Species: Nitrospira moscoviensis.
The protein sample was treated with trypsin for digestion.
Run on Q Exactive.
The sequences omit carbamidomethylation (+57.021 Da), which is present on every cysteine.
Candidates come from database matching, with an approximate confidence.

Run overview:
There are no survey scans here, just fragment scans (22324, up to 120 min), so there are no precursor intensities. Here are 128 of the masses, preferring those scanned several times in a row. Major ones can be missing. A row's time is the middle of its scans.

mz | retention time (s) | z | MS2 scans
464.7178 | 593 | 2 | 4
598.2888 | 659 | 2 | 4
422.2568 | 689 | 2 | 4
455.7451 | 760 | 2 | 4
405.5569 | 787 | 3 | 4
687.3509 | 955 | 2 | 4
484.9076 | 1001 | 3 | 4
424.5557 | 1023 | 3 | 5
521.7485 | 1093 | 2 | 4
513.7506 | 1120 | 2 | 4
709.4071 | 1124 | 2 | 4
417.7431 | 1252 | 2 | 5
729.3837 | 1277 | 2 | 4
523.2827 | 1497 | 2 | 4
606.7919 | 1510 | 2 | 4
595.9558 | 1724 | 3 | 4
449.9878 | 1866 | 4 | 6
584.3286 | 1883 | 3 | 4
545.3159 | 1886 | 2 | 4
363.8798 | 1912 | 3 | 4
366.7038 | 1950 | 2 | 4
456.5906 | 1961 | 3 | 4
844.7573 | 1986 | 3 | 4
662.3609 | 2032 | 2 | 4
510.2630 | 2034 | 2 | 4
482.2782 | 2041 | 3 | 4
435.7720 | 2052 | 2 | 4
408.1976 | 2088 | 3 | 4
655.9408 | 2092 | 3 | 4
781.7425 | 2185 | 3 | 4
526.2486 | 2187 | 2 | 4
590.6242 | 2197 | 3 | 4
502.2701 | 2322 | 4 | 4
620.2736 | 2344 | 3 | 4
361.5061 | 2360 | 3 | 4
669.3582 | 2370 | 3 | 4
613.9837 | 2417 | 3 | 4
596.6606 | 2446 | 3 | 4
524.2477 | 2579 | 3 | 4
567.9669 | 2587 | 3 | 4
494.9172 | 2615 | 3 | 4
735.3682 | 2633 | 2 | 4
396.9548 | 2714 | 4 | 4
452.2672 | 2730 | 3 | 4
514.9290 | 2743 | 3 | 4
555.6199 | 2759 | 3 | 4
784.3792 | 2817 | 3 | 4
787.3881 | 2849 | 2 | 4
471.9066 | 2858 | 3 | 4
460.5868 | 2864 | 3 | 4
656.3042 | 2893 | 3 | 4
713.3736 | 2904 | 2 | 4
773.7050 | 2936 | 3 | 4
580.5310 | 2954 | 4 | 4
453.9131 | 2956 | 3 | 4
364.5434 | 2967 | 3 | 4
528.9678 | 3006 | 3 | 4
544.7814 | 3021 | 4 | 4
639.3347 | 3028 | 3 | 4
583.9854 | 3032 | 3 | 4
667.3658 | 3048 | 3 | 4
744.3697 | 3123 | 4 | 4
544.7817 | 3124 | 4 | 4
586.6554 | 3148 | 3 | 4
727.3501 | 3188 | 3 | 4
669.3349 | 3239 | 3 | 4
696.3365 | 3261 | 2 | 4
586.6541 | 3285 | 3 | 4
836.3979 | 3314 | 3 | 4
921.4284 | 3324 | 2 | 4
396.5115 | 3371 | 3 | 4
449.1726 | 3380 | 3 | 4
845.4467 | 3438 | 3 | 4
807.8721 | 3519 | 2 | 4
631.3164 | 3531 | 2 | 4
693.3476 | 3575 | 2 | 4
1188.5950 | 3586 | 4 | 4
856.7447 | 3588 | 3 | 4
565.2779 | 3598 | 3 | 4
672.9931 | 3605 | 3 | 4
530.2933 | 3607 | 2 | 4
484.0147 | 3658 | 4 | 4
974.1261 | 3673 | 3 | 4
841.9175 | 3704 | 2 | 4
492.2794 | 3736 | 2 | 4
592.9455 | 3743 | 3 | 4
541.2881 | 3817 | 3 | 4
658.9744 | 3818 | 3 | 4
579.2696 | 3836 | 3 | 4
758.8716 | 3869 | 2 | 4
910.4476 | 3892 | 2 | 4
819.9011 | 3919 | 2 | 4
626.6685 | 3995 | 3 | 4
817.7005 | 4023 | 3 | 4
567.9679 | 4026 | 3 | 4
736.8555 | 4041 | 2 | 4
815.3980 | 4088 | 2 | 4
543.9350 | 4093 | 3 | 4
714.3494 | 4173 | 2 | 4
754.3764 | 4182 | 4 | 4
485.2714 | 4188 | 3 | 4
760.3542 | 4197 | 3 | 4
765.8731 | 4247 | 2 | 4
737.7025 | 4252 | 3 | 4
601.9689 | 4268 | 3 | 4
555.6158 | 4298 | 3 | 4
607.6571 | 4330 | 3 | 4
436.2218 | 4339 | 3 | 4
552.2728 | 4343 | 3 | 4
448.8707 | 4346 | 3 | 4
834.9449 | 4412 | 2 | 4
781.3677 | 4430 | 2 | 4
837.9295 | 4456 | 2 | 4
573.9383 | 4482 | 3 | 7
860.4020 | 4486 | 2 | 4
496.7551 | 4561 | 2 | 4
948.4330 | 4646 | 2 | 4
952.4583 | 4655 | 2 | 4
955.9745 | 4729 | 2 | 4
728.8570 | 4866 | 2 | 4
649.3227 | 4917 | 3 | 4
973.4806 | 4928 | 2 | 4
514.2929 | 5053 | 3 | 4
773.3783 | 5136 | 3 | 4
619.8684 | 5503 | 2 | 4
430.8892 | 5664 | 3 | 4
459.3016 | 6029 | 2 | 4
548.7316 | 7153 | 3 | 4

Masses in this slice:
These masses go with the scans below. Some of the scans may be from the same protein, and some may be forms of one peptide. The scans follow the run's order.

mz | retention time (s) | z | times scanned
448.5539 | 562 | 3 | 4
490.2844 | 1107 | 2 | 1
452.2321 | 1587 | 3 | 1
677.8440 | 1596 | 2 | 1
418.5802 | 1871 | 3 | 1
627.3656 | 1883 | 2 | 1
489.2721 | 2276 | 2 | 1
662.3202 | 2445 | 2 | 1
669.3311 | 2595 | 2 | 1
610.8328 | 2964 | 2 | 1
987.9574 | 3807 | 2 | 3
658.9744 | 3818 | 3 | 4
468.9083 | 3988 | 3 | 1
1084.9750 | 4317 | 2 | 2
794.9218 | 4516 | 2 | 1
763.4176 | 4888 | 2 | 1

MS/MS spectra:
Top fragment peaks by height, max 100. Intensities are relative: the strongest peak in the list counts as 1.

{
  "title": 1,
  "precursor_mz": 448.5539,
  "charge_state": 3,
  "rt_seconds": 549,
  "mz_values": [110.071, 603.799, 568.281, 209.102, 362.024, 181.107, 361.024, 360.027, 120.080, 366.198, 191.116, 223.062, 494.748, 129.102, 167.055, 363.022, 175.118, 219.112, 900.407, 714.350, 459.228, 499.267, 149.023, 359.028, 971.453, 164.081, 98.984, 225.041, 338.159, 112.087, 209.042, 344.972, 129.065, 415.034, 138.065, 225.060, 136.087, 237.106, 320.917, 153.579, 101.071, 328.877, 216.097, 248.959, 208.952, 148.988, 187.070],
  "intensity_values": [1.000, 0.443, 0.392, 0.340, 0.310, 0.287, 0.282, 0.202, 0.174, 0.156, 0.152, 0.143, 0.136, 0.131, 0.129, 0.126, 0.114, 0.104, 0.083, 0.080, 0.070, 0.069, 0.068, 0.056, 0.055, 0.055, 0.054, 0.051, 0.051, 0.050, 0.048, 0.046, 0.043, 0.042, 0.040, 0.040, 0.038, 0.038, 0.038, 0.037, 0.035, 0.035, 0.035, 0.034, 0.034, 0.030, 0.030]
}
Top hit: HAFAGESQANRR - 99%
Peak identities: {"imm(Q)": 101.071, "imm(H)": 110.071, "imm(R-17)": 112.087, "imm(F)": 120.080, "internal-AG": 129.065, "y1": 175.118, "a2": 181.107, "internal-GE": 187.070, "internal-AF-28": 191.116, "b2": 209.102, "internal-SQ": 216.097, "internal-AF": 219.112, "b3-18": 338.159, "y6^2": 366.198, "y8^2": 459.228, "y9^2": 494.748, "y4-17": 499.267, "y10^2": 568.281, "y11^2": 603.799, "y9-17": 971.453}

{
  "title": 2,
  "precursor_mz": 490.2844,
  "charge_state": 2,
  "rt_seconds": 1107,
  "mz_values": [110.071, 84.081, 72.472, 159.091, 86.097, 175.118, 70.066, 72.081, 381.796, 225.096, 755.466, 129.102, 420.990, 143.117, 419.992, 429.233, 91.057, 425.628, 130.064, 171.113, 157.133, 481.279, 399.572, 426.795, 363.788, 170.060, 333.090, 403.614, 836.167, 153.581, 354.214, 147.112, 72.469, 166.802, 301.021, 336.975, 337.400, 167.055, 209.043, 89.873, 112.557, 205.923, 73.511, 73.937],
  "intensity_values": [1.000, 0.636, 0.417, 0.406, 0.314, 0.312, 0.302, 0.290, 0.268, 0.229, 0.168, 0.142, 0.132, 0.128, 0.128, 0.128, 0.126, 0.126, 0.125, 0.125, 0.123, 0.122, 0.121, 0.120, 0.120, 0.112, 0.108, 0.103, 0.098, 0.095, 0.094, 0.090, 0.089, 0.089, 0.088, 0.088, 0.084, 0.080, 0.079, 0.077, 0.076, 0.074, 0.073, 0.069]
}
Top hit: HSLATVPVR - 75%; else something else - 25%
Peak identities: {"imm(P)": 70.066, "imm(V)": 72.081, "imm(L/I)": 86.097, "imm(H)": 110.071, "y1": 175.118, "b2": 225.096, "y3-17": 354.214, "parent-18^2": 481.279, "y7": 755.466}

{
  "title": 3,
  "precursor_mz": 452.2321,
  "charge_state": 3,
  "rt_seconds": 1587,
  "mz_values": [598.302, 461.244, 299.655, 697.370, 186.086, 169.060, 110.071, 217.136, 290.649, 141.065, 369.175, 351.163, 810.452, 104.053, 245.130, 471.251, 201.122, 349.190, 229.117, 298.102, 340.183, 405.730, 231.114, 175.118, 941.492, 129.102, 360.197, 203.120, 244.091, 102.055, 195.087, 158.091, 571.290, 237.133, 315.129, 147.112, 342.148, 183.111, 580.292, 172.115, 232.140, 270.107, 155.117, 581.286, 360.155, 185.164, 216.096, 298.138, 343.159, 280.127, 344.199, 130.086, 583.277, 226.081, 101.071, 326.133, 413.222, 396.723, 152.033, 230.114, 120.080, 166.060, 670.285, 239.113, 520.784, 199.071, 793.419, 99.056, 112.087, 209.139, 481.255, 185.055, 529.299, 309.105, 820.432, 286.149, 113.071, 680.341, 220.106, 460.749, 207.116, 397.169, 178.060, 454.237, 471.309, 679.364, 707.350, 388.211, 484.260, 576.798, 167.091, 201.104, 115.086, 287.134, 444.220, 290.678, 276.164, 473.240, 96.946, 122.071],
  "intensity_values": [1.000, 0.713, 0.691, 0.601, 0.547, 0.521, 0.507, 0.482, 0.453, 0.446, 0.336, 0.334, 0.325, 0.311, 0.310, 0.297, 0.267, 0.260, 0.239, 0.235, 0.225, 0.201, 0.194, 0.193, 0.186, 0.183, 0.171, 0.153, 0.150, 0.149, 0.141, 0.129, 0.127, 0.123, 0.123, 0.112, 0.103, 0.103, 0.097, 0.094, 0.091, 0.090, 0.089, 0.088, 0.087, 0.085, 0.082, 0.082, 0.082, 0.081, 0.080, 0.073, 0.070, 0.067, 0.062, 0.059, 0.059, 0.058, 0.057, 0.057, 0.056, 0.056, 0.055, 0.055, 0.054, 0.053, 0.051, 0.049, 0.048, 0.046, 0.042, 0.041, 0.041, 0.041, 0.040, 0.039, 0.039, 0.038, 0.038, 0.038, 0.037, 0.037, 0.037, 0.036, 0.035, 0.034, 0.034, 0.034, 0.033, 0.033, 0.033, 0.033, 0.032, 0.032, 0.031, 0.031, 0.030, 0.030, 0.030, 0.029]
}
Top hit: ANEVMLVHTQGR - 99%
Peak identities: {"imm(Q)": 101.071, "imm(E)": 102.055, "imm(M)": 104.053, "imm(H)": 110.071, "imm(R-17)": 112.087, "a2": 158.091, "b2-17": 169.060, "y1": 175.118, "b2": 186.086, "internal-EV-28": 201.122, "internal-VM-28": 203.120, "internal-VH-28": 209.139, "internal-NE-28": 216.096, "internal-ML-28": 217.136, "internal-NE-18": 226.081, "internal-EV": 229.117, "internal-TQ": 230.114, "internal-VM": 231.114, "y2": 232.140, "internal-VH": 237.133, "internal-HT": 239.113, "internal-NE": 244.091, "internal-ML": 245.130, "a3": 287.134, "y5-18^2": 290.649, "b3-17": 298.102, "y5^2": 299.655, "b3": 315.129, "y6-18^2": 340.183, "internal-EVM-18": 342.148, "internal-NEV": 343.159, "internal-VML": 344.199, "y6^2": 349.190, "internal-EVM": 360.155, "y3": 360.197, "y7-18^2": 396.723, "b4-17": 397.169, "y7^2": 405.730, "y4-17": 444.220, "y4": 461.244, "y8^2": 471.251, "internal-EVML": 473.240, "internal-MLVH": 481.255, "y9^2": 520.784, "y10-17^2": 576.798, "y5-18": 580.292, "y5": 598.302, "y6-18": 679.364, "y6-17": 680.341, "y6": 697.370, "y7": 810.452, "y8": 941.492}

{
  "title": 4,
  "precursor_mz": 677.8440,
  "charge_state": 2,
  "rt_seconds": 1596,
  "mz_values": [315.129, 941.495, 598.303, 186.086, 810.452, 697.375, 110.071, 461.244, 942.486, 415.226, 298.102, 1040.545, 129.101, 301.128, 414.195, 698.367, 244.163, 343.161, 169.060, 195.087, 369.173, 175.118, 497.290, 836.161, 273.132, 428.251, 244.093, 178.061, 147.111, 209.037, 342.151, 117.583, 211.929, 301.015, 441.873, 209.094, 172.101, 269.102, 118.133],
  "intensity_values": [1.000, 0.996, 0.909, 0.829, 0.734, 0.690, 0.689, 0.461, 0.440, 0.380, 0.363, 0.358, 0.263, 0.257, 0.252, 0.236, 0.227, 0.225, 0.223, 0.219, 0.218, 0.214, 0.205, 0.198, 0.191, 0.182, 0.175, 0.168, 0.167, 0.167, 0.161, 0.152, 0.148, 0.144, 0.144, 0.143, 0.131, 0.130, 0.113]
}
The same neutral mass as scan 3, at another charge and at about the same time. The peaks in common include scan 3's b2, b3, y1, y4, y5, y6, y7 and y8.
Top hit: ANEVMLVHTQGR - 99%
Peak identities: {"imm(H)": 110.071, "b2-17": 169.060, "y1": 175.118, "b2": 186.086, "internal-NE": 244.093, "b3-17": 298.102, "b3": 315.129, "internal-NEV": 343.161, "b4": 414.195, "y4": 461.244, "y5": 598.303, "y6": 697.375, "y7": 810.452, "y8": 941.495}

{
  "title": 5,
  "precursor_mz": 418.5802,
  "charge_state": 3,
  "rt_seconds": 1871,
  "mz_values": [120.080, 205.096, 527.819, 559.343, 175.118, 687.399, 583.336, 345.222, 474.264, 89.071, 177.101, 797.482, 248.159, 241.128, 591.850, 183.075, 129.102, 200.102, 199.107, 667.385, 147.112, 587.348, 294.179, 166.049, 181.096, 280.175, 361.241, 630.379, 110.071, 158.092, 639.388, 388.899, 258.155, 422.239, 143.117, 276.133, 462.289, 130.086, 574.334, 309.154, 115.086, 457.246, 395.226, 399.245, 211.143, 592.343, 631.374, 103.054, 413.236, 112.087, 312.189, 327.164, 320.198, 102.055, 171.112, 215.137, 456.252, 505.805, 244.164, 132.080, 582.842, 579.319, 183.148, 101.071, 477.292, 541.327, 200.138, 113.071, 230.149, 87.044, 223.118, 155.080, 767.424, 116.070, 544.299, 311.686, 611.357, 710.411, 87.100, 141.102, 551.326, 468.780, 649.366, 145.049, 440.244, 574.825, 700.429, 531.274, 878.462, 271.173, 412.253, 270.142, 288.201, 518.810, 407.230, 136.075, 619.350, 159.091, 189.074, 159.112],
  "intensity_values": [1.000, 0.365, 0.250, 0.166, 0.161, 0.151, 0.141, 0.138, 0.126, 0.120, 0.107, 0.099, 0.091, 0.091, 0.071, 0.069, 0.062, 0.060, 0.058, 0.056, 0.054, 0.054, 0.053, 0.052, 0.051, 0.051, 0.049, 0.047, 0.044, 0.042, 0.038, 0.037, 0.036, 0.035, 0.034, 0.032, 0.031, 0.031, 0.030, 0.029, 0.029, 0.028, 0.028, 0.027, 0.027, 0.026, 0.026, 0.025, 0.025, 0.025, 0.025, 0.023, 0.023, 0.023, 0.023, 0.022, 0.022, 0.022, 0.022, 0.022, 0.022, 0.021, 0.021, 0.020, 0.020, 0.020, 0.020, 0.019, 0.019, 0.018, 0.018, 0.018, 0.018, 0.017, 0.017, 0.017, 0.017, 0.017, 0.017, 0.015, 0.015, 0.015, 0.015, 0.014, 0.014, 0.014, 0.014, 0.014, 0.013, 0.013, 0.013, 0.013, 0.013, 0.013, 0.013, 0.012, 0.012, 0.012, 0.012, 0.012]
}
Top hit: AQTRPLIEGIR - 99%
Peak identities: {"imm(Q)": 101.071, "imm(E)": 102.055, "imm(R-17)": 112.087, "y1-17": 158.092, "y1": 175.118, "b2-17": 183.075, "b2": 200.102, "y2-17": 271.173, "y2": 288.201, "y5^2": 294.179, "y3": 345.222, "y7^2": 399.245, "internal-LIEG": 413.236, "y4-18": 456.252, "b4": 457.246, "y8-17^2": 468.780, "y4": 474.264, "y8^2": 477.292, "y9-18^2": 518.810, "y9^2": 527.819, "y10-18^2": 582.842, "y10-17^2": 583.336, "y5": 587.348, "y10^2": 591.850, "a6": 639.388, "b6": 667.385, "y6": 700.429, "y7": 797.482}
Looks chimeric with: FGAPTITK, charge 2, m/z 417.74; its peaks: y1 147.112, b2 205.096, y2 248.159, b3 276.133, y3 361.241, y4 462.289, y5 559.343, y6 630.379, y7 687.399

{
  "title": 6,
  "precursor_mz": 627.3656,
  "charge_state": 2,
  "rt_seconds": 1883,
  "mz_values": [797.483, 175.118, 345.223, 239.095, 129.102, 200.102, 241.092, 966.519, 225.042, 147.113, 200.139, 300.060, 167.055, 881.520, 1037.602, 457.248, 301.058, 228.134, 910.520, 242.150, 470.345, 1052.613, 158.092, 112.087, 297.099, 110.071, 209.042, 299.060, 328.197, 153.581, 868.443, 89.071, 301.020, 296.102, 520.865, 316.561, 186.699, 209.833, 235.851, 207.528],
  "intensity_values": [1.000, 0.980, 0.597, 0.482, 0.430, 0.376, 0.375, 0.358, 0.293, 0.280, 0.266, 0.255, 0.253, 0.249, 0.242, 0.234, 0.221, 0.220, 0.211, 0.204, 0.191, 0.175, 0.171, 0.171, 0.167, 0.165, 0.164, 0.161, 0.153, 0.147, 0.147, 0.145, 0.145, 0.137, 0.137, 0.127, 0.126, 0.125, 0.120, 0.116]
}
The same neutral mass as scan 5, in a different charge state and at about the same time. Recurring here: scan 5's b2, b4, y1, y3 and y7.
Top hit: AQTRPLIEGIR - 99%
Peak identities: {"imm(R-17)": 112.087, "y1-17": 158.092, "y1": 175.118, "b2": 200.102, "y3-17": 328.197, "y3": 345.223, "b4": 457.248, "y7": 797.483, "y9-17": 1037.602}

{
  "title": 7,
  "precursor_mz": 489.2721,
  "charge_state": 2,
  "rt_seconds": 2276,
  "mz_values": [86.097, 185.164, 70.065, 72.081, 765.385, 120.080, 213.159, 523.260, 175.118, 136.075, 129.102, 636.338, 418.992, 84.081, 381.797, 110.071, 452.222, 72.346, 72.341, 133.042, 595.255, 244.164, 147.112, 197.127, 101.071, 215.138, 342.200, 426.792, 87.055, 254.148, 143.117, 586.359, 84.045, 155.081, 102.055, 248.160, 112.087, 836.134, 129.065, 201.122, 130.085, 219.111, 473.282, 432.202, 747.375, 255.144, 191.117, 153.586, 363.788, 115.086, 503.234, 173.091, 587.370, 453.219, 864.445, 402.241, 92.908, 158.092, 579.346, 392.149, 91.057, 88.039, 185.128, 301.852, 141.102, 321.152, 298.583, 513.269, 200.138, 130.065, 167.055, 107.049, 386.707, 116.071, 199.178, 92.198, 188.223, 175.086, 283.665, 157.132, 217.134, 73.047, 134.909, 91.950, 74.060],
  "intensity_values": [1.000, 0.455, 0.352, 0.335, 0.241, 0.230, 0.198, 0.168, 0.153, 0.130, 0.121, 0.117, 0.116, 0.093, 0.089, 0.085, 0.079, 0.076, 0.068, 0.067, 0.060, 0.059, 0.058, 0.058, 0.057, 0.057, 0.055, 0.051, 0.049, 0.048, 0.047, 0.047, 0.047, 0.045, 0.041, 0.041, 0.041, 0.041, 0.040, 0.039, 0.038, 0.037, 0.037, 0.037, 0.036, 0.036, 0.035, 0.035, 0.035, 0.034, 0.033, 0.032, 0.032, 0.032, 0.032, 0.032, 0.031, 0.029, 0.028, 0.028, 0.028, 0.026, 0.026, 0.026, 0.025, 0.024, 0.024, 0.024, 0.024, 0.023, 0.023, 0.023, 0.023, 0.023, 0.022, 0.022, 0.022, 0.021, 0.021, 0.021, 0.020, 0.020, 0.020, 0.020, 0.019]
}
Top hit: LVEIAGGYR - 99%
Peak identities: {"imm(V)": 72.081, "imm(E-18)": 84.045, "imm(L/I)": 86.097, "internal-AG-28": 101.071, "imm(E)": 102.055, "imm(R-17)": 112.087, "internal-AG": 129.065, "imm(Y)": 136.075, "internal-IA-28": 157.132, "y1-17": 158.092, "y1": 175.118, "internal-IA": 185.128, "a2": 185.164, "b2": 213.159, "y2-17": 321.152, "b3": 342.200, "y4": 452.222, "y5": 523.260, "y6": 636.338, "y7-18": 747.375, "y7": 765.385, "y8": 864.445}

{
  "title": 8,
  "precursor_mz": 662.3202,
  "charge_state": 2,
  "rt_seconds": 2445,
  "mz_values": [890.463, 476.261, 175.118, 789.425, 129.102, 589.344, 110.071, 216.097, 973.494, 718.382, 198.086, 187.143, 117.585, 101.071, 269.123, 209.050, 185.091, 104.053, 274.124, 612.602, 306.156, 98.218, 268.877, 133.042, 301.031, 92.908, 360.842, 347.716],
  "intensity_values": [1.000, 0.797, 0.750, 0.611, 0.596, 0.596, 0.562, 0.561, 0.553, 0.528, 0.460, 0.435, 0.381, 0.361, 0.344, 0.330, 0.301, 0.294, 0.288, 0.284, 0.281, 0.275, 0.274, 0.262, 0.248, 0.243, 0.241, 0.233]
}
Top hit: AGSAM[+15.9949]TAEIGIMR - 99%
Peak identities: {"a2": 101.071, "imm(M)": 104.053, "y1": 175.118, "b3-18": 198.086, "b3": 216.097, "b4-18": 269.123, "y2": 306.156, "y4": 476.261, "y5": 589.344, "y6": 718.382, "y7": 789.425, "y8": 890.463}

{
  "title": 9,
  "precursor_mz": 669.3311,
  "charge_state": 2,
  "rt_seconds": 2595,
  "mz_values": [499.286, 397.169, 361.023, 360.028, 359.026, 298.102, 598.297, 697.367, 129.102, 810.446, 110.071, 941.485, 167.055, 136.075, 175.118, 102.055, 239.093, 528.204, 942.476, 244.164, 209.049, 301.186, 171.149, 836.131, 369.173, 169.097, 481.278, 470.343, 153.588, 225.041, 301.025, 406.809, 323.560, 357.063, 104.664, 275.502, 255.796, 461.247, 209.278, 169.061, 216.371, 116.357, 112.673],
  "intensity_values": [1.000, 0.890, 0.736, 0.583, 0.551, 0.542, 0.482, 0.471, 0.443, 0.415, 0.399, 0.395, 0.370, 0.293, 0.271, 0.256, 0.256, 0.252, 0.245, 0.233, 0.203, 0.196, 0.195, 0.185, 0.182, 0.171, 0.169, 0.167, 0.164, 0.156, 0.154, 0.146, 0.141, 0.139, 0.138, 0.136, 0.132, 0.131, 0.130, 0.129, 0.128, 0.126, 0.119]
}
Compared with scan 4, the neutral mass is about 17.03 Da lighter. Recurring here: that scan's y1, y4, y5, y6, y7 and y8. Shifted by that mass: that scan's b2 to 169.061, b3 to 298.102, b4 to 397.169.
Top hit: AN[-17.0265]EVMLVHTQGR - 75%; else something else - 25%
Peak identities: {"imm(E)": 102.055, "imm(H)": 110.071, "b2": 169.061, "y1": 175.118, "b3": 298.102, "a4": 369.173, "b4": 397.169, "y4": 461.247, "b5": 528.204, "y5": 598.297, "y6": 697.367, "y7": 810.446, "y8": 941.485}

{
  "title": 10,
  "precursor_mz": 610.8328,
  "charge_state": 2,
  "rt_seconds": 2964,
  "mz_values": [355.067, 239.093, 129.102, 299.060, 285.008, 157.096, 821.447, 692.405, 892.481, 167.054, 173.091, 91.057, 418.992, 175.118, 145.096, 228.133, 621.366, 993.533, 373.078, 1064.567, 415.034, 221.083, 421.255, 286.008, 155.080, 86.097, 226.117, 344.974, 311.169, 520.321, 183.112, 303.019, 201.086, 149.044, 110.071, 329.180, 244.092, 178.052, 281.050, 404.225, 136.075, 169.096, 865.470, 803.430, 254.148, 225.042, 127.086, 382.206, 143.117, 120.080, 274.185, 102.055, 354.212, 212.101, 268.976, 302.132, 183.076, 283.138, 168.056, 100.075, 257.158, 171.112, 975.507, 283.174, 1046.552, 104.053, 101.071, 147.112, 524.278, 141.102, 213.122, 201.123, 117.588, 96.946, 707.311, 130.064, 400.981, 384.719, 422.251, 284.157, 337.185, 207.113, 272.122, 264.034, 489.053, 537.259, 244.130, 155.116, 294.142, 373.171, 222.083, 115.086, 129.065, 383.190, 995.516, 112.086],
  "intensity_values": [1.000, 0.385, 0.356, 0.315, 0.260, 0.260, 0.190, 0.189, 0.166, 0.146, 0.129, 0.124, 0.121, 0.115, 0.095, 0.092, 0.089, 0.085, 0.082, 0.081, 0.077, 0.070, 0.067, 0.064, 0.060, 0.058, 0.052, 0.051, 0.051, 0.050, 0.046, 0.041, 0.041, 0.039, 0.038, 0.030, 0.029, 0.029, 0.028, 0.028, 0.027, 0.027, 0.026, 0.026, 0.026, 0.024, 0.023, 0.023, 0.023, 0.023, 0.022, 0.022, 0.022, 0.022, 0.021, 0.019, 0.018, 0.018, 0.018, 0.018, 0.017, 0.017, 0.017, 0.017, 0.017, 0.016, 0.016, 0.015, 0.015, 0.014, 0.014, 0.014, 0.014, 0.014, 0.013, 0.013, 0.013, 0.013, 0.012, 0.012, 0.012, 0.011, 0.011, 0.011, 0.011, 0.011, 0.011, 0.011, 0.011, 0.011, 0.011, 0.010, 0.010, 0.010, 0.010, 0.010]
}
Top hit: GVATAEATVFVR - 99%
Peak identities: {"imm(E)": 102.055, "imm(R-17)": 112.086, "imm(F)": 120.080, "a2": 129.102, "b2": 157.096, "y1": 175.118, "internal-ATA-18": 226.117, "b3": 228.133, "internal-ATA": 244.130, "y2-17": 257.158, "internal-AEA": 272.122, "y2": 274.185, "internal-TAE": 302.132, "b4-18": 311.169, "b4": 329.180, "internal-ATAE": 373.171, "b5-18": 382.206, "y3-17": 404.225, "y3": 421.255, "y4": 520.321, "y10-17^2": 524.278, "y5": 621.366, "y6": 692.405, "y7-18": 803.430, "y7": 821.447, "y8": 892.481, "y9": 993.533, "b11": 1046.552, "y10": 1064.567}

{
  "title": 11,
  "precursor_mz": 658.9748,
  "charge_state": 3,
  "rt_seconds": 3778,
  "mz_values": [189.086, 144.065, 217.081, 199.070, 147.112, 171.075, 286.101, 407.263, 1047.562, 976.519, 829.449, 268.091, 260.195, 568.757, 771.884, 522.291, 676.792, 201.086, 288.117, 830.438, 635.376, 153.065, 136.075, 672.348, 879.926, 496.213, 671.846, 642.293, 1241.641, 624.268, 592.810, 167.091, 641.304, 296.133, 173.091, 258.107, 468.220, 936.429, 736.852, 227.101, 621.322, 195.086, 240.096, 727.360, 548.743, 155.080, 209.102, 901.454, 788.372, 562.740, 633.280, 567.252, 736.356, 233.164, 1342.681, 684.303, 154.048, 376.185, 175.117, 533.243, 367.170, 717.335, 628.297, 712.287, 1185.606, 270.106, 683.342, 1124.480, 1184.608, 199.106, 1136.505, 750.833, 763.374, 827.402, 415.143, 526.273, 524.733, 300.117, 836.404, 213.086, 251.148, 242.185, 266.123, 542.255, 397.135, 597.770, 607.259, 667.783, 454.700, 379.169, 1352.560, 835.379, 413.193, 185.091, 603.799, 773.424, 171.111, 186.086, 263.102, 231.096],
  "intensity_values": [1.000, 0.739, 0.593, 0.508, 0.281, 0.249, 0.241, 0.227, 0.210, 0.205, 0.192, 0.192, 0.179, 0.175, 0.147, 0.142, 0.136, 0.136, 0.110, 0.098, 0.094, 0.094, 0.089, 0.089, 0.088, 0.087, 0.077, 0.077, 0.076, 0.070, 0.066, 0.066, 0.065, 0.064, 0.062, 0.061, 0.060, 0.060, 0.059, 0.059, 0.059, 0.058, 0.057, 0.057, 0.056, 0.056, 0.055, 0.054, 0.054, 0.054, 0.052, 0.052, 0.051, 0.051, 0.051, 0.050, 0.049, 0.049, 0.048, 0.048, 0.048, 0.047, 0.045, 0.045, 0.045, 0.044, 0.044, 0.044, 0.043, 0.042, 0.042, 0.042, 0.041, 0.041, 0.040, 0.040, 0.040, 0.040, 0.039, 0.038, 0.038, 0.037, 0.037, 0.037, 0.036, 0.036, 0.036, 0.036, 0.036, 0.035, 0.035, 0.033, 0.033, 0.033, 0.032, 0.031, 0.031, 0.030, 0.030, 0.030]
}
Top hit: DTSEAETGHAFGHLDFLK - 99%
Peak identities: {"y1": 147.112, "internal-GH-28": 167.091, "internal-EA-28": 173.091, "a2": 189.086, "internal-GH": 195.086, "b2-18": 199.070, "internal-EA": 201.086, "internal-HA": 209.102, "internal-ET-18": 213.086, "b2": 217.081, "internal-ET": 231.096, "y2-18": 242.185, "internal-HL": 251.148, "y2": 260.195, "internal-DF": 263.102, "internal-GHA": 266.123, "internal-SEA-18": 270.106, "b3-18": 286.101, "internal-SEA": 288.117, "internal-TGH": 296.133, "internal-TGHA": 367.170, "internal-LDF": 376.185, "y3": 407.263, "internal-GHAF": 413.193, "b4-18": 415.143, "y4": 522.291, "y10^2": 592.810, "y11^2": 621.322, "y5": 635.376, "y12^2": 671.846, "y12^2 isotope": 672.348, "y13-18^2": 727.360, "y14-17^2": 763.374, "y14^2": 771.884, "y15-18^2": 827.402, "y7": 829.449, "y15^2": 836.404, "y16^2": 879.926, "y8": 976.519, "y9": 1047.562, "y10": 1184.608, "y10 isotope": 1185.606, "y11": 1241.641, "y12": 1342.681}

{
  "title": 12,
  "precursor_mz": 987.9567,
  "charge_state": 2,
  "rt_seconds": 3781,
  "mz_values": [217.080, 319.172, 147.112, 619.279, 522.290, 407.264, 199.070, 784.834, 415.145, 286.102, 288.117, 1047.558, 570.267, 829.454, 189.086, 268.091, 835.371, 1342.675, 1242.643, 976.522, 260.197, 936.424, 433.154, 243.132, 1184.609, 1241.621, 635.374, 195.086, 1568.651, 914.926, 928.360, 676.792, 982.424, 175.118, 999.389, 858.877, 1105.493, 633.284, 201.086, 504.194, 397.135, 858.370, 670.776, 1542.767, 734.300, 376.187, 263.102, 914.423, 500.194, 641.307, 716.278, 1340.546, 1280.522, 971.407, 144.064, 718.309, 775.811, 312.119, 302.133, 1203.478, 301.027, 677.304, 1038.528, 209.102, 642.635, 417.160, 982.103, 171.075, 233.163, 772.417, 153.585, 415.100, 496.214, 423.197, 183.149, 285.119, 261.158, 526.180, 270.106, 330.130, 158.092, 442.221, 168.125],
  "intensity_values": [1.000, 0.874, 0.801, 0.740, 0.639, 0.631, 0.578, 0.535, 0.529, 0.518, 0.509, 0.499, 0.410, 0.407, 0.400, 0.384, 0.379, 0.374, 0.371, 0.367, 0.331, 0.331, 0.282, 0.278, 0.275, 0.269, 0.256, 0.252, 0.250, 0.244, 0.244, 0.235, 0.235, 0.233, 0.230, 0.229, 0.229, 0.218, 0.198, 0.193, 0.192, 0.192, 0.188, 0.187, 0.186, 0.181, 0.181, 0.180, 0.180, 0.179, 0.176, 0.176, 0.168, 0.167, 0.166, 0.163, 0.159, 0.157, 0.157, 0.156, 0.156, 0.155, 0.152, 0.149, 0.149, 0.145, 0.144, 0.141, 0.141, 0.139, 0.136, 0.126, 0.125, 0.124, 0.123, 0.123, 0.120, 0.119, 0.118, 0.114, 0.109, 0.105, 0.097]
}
The same neutral mass as scan 11, at another charge and at about the same time. The peaks in common include scan 11's y4, y5, y7, y8, y9, y10, y11 and y12.
Top hit: DTSEAETGHAFGHLDFLK - 99%
Peak identities: {"y1": 147.112, "a2": 189.086, "internal-GH": 195.086, "b2-18": 199.070, "internal-EA": 201.086, "internal-HA": 209.102, "b2": 217.080, "internal-FL-28": 233.163, "y2": 260.197, "internal-FL": 261.158, "internal-DF": 263.102, "internal-SEA-18": 270.106, "b3-18": 286.102, "internal-SEA": 288.117, "internal-AET": 302.133, "internal-EAE-18": 312.119, "internal-EAE": 330.130, "internal-LDF": 376.187, "y3": 407.264, "b4-18": 415.145, "internal-SEAE": 417.160, "internal-GHLD": 423.197, "b4": 433.154, "b5": 504.194, "y4": 522.290, "y5": 635.374, "b13^2": 670.776, "b7-18": 716.278, "b14-18^2": 718.309, "b15^2": 784.834, "y7": 829.454, "b16^2": 858.370, "b16^2 isotope": 858.877, "b9": 928.360, "a10": 971.407, "y8": 976.522, "b10": 999.389, "y9": 1047.558, "y10": 1184.609, "b12": 1203.478, "y11": 1241.621, "b13": 1340.546, "y12": 1342.675, "y14": 1542.767, "b15": 1568.651}

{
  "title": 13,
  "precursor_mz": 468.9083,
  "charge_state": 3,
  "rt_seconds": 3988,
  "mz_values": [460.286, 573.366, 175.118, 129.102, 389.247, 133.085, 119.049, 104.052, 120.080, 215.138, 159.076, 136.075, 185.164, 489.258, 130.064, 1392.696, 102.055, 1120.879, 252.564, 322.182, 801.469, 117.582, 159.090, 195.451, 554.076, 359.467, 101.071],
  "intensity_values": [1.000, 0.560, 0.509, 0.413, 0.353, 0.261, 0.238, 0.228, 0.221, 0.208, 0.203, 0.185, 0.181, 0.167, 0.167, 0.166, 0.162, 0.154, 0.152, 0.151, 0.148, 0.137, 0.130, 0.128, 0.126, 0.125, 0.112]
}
Top hit: ADMTGGAEVLATIR - 90%
Peak identities: {"imm(E)": 102.055, "imm(M)": 104.052, "a2": 159.076, "y1": 175.118, "internal-TI": 215.138, "y3": 389.247, "y4": 460.286, "y5": 573.366, "y7": 801.469}

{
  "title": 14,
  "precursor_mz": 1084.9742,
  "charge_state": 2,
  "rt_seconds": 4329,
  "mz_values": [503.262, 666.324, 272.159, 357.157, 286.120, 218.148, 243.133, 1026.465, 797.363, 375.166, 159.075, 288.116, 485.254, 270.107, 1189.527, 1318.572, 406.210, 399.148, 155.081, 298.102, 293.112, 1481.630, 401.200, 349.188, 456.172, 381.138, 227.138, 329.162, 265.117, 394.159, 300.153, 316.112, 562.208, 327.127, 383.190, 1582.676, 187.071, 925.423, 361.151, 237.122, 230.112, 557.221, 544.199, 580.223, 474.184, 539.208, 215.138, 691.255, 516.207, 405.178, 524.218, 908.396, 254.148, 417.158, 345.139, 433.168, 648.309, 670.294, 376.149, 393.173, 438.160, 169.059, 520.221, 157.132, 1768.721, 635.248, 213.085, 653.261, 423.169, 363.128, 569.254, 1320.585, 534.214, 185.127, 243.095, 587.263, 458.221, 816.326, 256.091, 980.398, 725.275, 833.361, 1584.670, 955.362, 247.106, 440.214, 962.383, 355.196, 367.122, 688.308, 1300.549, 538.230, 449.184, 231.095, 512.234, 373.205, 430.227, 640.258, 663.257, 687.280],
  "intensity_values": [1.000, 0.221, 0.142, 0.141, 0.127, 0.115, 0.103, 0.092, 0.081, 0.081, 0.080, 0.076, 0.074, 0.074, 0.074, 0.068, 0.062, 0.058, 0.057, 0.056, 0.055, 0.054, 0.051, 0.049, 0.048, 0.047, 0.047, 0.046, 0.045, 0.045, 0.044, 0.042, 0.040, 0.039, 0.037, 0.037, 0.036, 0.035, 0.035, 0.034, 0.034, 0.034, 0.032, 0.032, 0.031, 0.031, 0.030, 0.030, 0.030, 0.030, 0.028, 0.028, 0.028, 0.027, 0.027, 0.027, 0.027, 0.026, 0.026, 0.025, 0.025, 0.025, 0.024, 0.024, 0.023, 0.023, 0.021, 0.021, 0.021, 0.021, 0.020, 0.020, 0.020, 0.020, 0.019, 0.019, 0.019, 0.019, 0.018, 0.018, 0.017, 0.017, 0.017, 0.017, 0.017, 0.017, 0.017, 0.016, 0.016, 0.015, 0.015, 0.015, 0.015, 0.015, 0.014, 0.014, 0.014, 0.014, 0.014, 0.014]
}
Top hit: SAIEGETYEYTQMYPGMAK - 99%
Peak identities: {"internal-PG": 155.081, "internal-AI-28": 157.132, "b2": 159.075, "internal-EG-18": 169.059, "internal-AI": 185.127, "internal-EG": 187.071, "internal-ET-18": 213.085, "internal-IE-28": 215.138, "y2": 218.148, "internal-TQ": 230.112, "internal-ET": 231.095, "internal-TY-28": 237.122, "internal-IE": 243.133, "internal-TY-18": 247.106, "b3-18": 254.148, "internal-TY": 265.117, "internal-GET-18": 270.107, "b3": 272.159, "internal-PGM": 286.120, "internal-GET": 288.116, "internal-YE": 293.112, "internal-EGE-18": 298.102, "internal-IEG": 300.153, "internal-EGE": 316.112, "y3": 349.188, "internal-PGMA": 357.157, "internal-TQM": 361.151, "a4": 373.205, "internal-YTQ-18": 375.166, "internal-ETY-18": 376.149, "b4-18": 383.190, "internal-YTQ": 393.173, "internal-ETY": 394.159, "b4": 401.200, "y4": 406.210, "internal-EGET": 417.158, "internal-QMY": 423.169, "a5": 430.227, "internal-YEY-18": 438.160, "b5-18": 440.214, "internal-MYPG": 449.184, "internal-YEY": 456.172, "b5": 458.221, "y5": 503.262, "internal-QMYP": 520.221, "internal-TYEY": 557.221, "b6-18": 569.254, "b6": 587.263, "y6": 666.324, "b7-18": 670.294, "b7": 688.308, "y7": 797.363, "b8-18": 833.361, "y8-17": 908.396, "y8": 925.423, "y9": 1026.465, "y10": 1189.527, "y11": 1318.572, "y12": 1481.630, "y13": 1582.676}

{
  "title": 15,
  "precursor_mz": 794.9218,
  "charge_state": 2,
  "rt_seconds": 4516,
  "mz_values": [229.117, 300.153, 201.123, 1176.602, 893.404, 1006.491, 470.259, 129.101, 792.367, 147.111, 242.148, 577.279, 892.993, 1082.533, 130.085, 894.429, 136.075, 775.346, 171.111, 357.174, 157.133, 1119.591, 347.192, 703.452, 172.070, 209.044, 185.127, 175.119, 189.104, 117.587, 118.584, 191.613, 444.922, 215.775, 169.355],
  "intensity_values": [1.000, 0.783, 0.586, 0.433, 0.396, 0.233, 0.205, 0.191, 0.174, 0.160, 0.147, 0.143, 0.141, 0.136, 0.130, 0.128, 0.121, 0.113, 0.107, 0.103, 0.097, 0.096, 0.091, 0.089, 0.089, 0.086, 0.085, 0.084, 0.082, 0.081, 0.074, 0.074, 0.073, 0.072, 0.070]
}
Top hit: DLAIGLLTSQTEAEK - 99%
Peak identities: {"y1-18": 129.101, "y1-17": 130.085, "y1": 147.111, "internal-LA-28": 157.133, "internal-IG": 171.111, "internal-LA": 185.127, "a2": 201.123, "b2": 229.117, "internal-AIG": 242.148, "b3": 300.153, "y3": 347.192, "b5": 470.259, "y5": 577.279, "y7-17": 775.346, "y7": 792.367, "y8": 893.404, "y9": 1006.491, "y10": 1119.591, "y11": 1176.602}

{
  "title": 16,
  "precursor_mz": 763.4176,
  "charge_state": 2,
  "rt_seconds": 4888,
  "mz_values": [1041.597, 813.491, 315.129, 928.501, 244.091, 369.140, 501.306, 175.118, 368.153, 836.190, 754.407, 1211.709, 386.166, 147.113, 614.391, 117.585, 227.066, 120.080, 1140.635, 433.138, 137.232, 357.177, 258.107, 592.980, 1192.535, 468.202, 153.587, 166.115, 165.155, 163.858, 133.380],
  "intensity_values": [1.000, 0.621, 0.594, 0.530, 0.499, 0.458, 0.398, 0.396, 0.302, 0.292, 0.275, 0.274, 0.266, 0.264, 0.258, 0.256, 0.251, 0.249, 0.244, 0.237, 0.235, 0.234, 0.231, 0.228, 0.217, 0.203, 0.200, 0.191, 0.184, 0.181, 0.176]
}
Top hit: QDAAVLDQALGGVLR - 99%
Peak identities: {"y1": 175.118, "b2-17": 227.066, "b2": 244.091, "internal-DAA": 258.107, "b3": 315.129, "internal-LDQ": 357.177, "b4-18": 368.153, "b4-17": 369.140, "b4": 386.166, "b5-17": 468.202, "y5": 501.306, "y6": 614.391, "parent-18^2": 754.407, "y8": 813.491, "y10": 1041.597, "y12": 1211.709}

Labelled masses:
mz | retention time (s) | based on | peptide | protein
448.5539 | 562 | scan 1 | HAFAGESQANRR | rbr
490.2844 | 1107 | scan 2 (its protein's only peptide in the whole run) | HSLATVPVR (uncertain) | Zinc metalloprotease (A0A0K2G7N7), if the peptide is right (rests on one peptide)
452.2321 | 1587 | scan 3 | ANEVMLVHTQGR | pepA
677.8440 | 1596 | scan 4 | ANEVMLVHTQGR | pepA
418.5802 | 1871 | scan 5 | AQTRPLIEGIR | pepA
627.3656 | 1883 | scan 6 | AQTRPLIEGIR | pepA
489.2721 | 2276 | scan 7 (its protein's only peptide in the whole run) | LVEIAGGYR | scpB (rests on one peptide)
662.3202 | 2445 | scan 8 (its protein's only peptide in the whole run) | AGSAM[+15.9949]TAEIGIMR | yrbE (rests on one peptide)
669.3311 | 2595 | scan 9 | AN[-17.0265]EVMLVHTQGR (uncertain) | pepA, if the peptide is right
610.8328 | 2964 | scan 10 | GVATAEATVFVR | pepA
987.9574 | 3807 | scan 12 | DTSEAETGHAFGHLDFLK | rbr
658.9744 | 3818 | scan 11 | DTSEAETGHAFGHLDFLK | rbr
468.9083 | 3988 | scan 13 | ADMTGGAEVLATIR | pepA
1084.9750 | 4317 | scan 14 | SAIEGETYEYTQMYPGMAK | rbr
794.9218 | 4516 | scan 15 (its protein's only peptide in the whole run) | DLAIGLLTSQTEAEK | ftsA (rests on one peptide)
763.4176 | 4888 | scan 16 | QDAAVLDQALGGVLR | pepA

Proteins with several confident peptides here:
- Scans 1, 11, 12 and 14: 3 peptides of Rubrerythrin (rbr, A0A0K2GJA4). These scans cover residues 16-27, 49-66 and 86-104 of its 141 residues.
- Scans 3, 4, 5, 6, 10, 13 and 16: 5 peptides of Probable cytosol aminopeptidase (pepA, A0A0K2G6Y2). These scans cover residues 34-48, 60-71, 167-177, 179-190 and 292-305 of its 502 residues. Scan 9 may belong here too.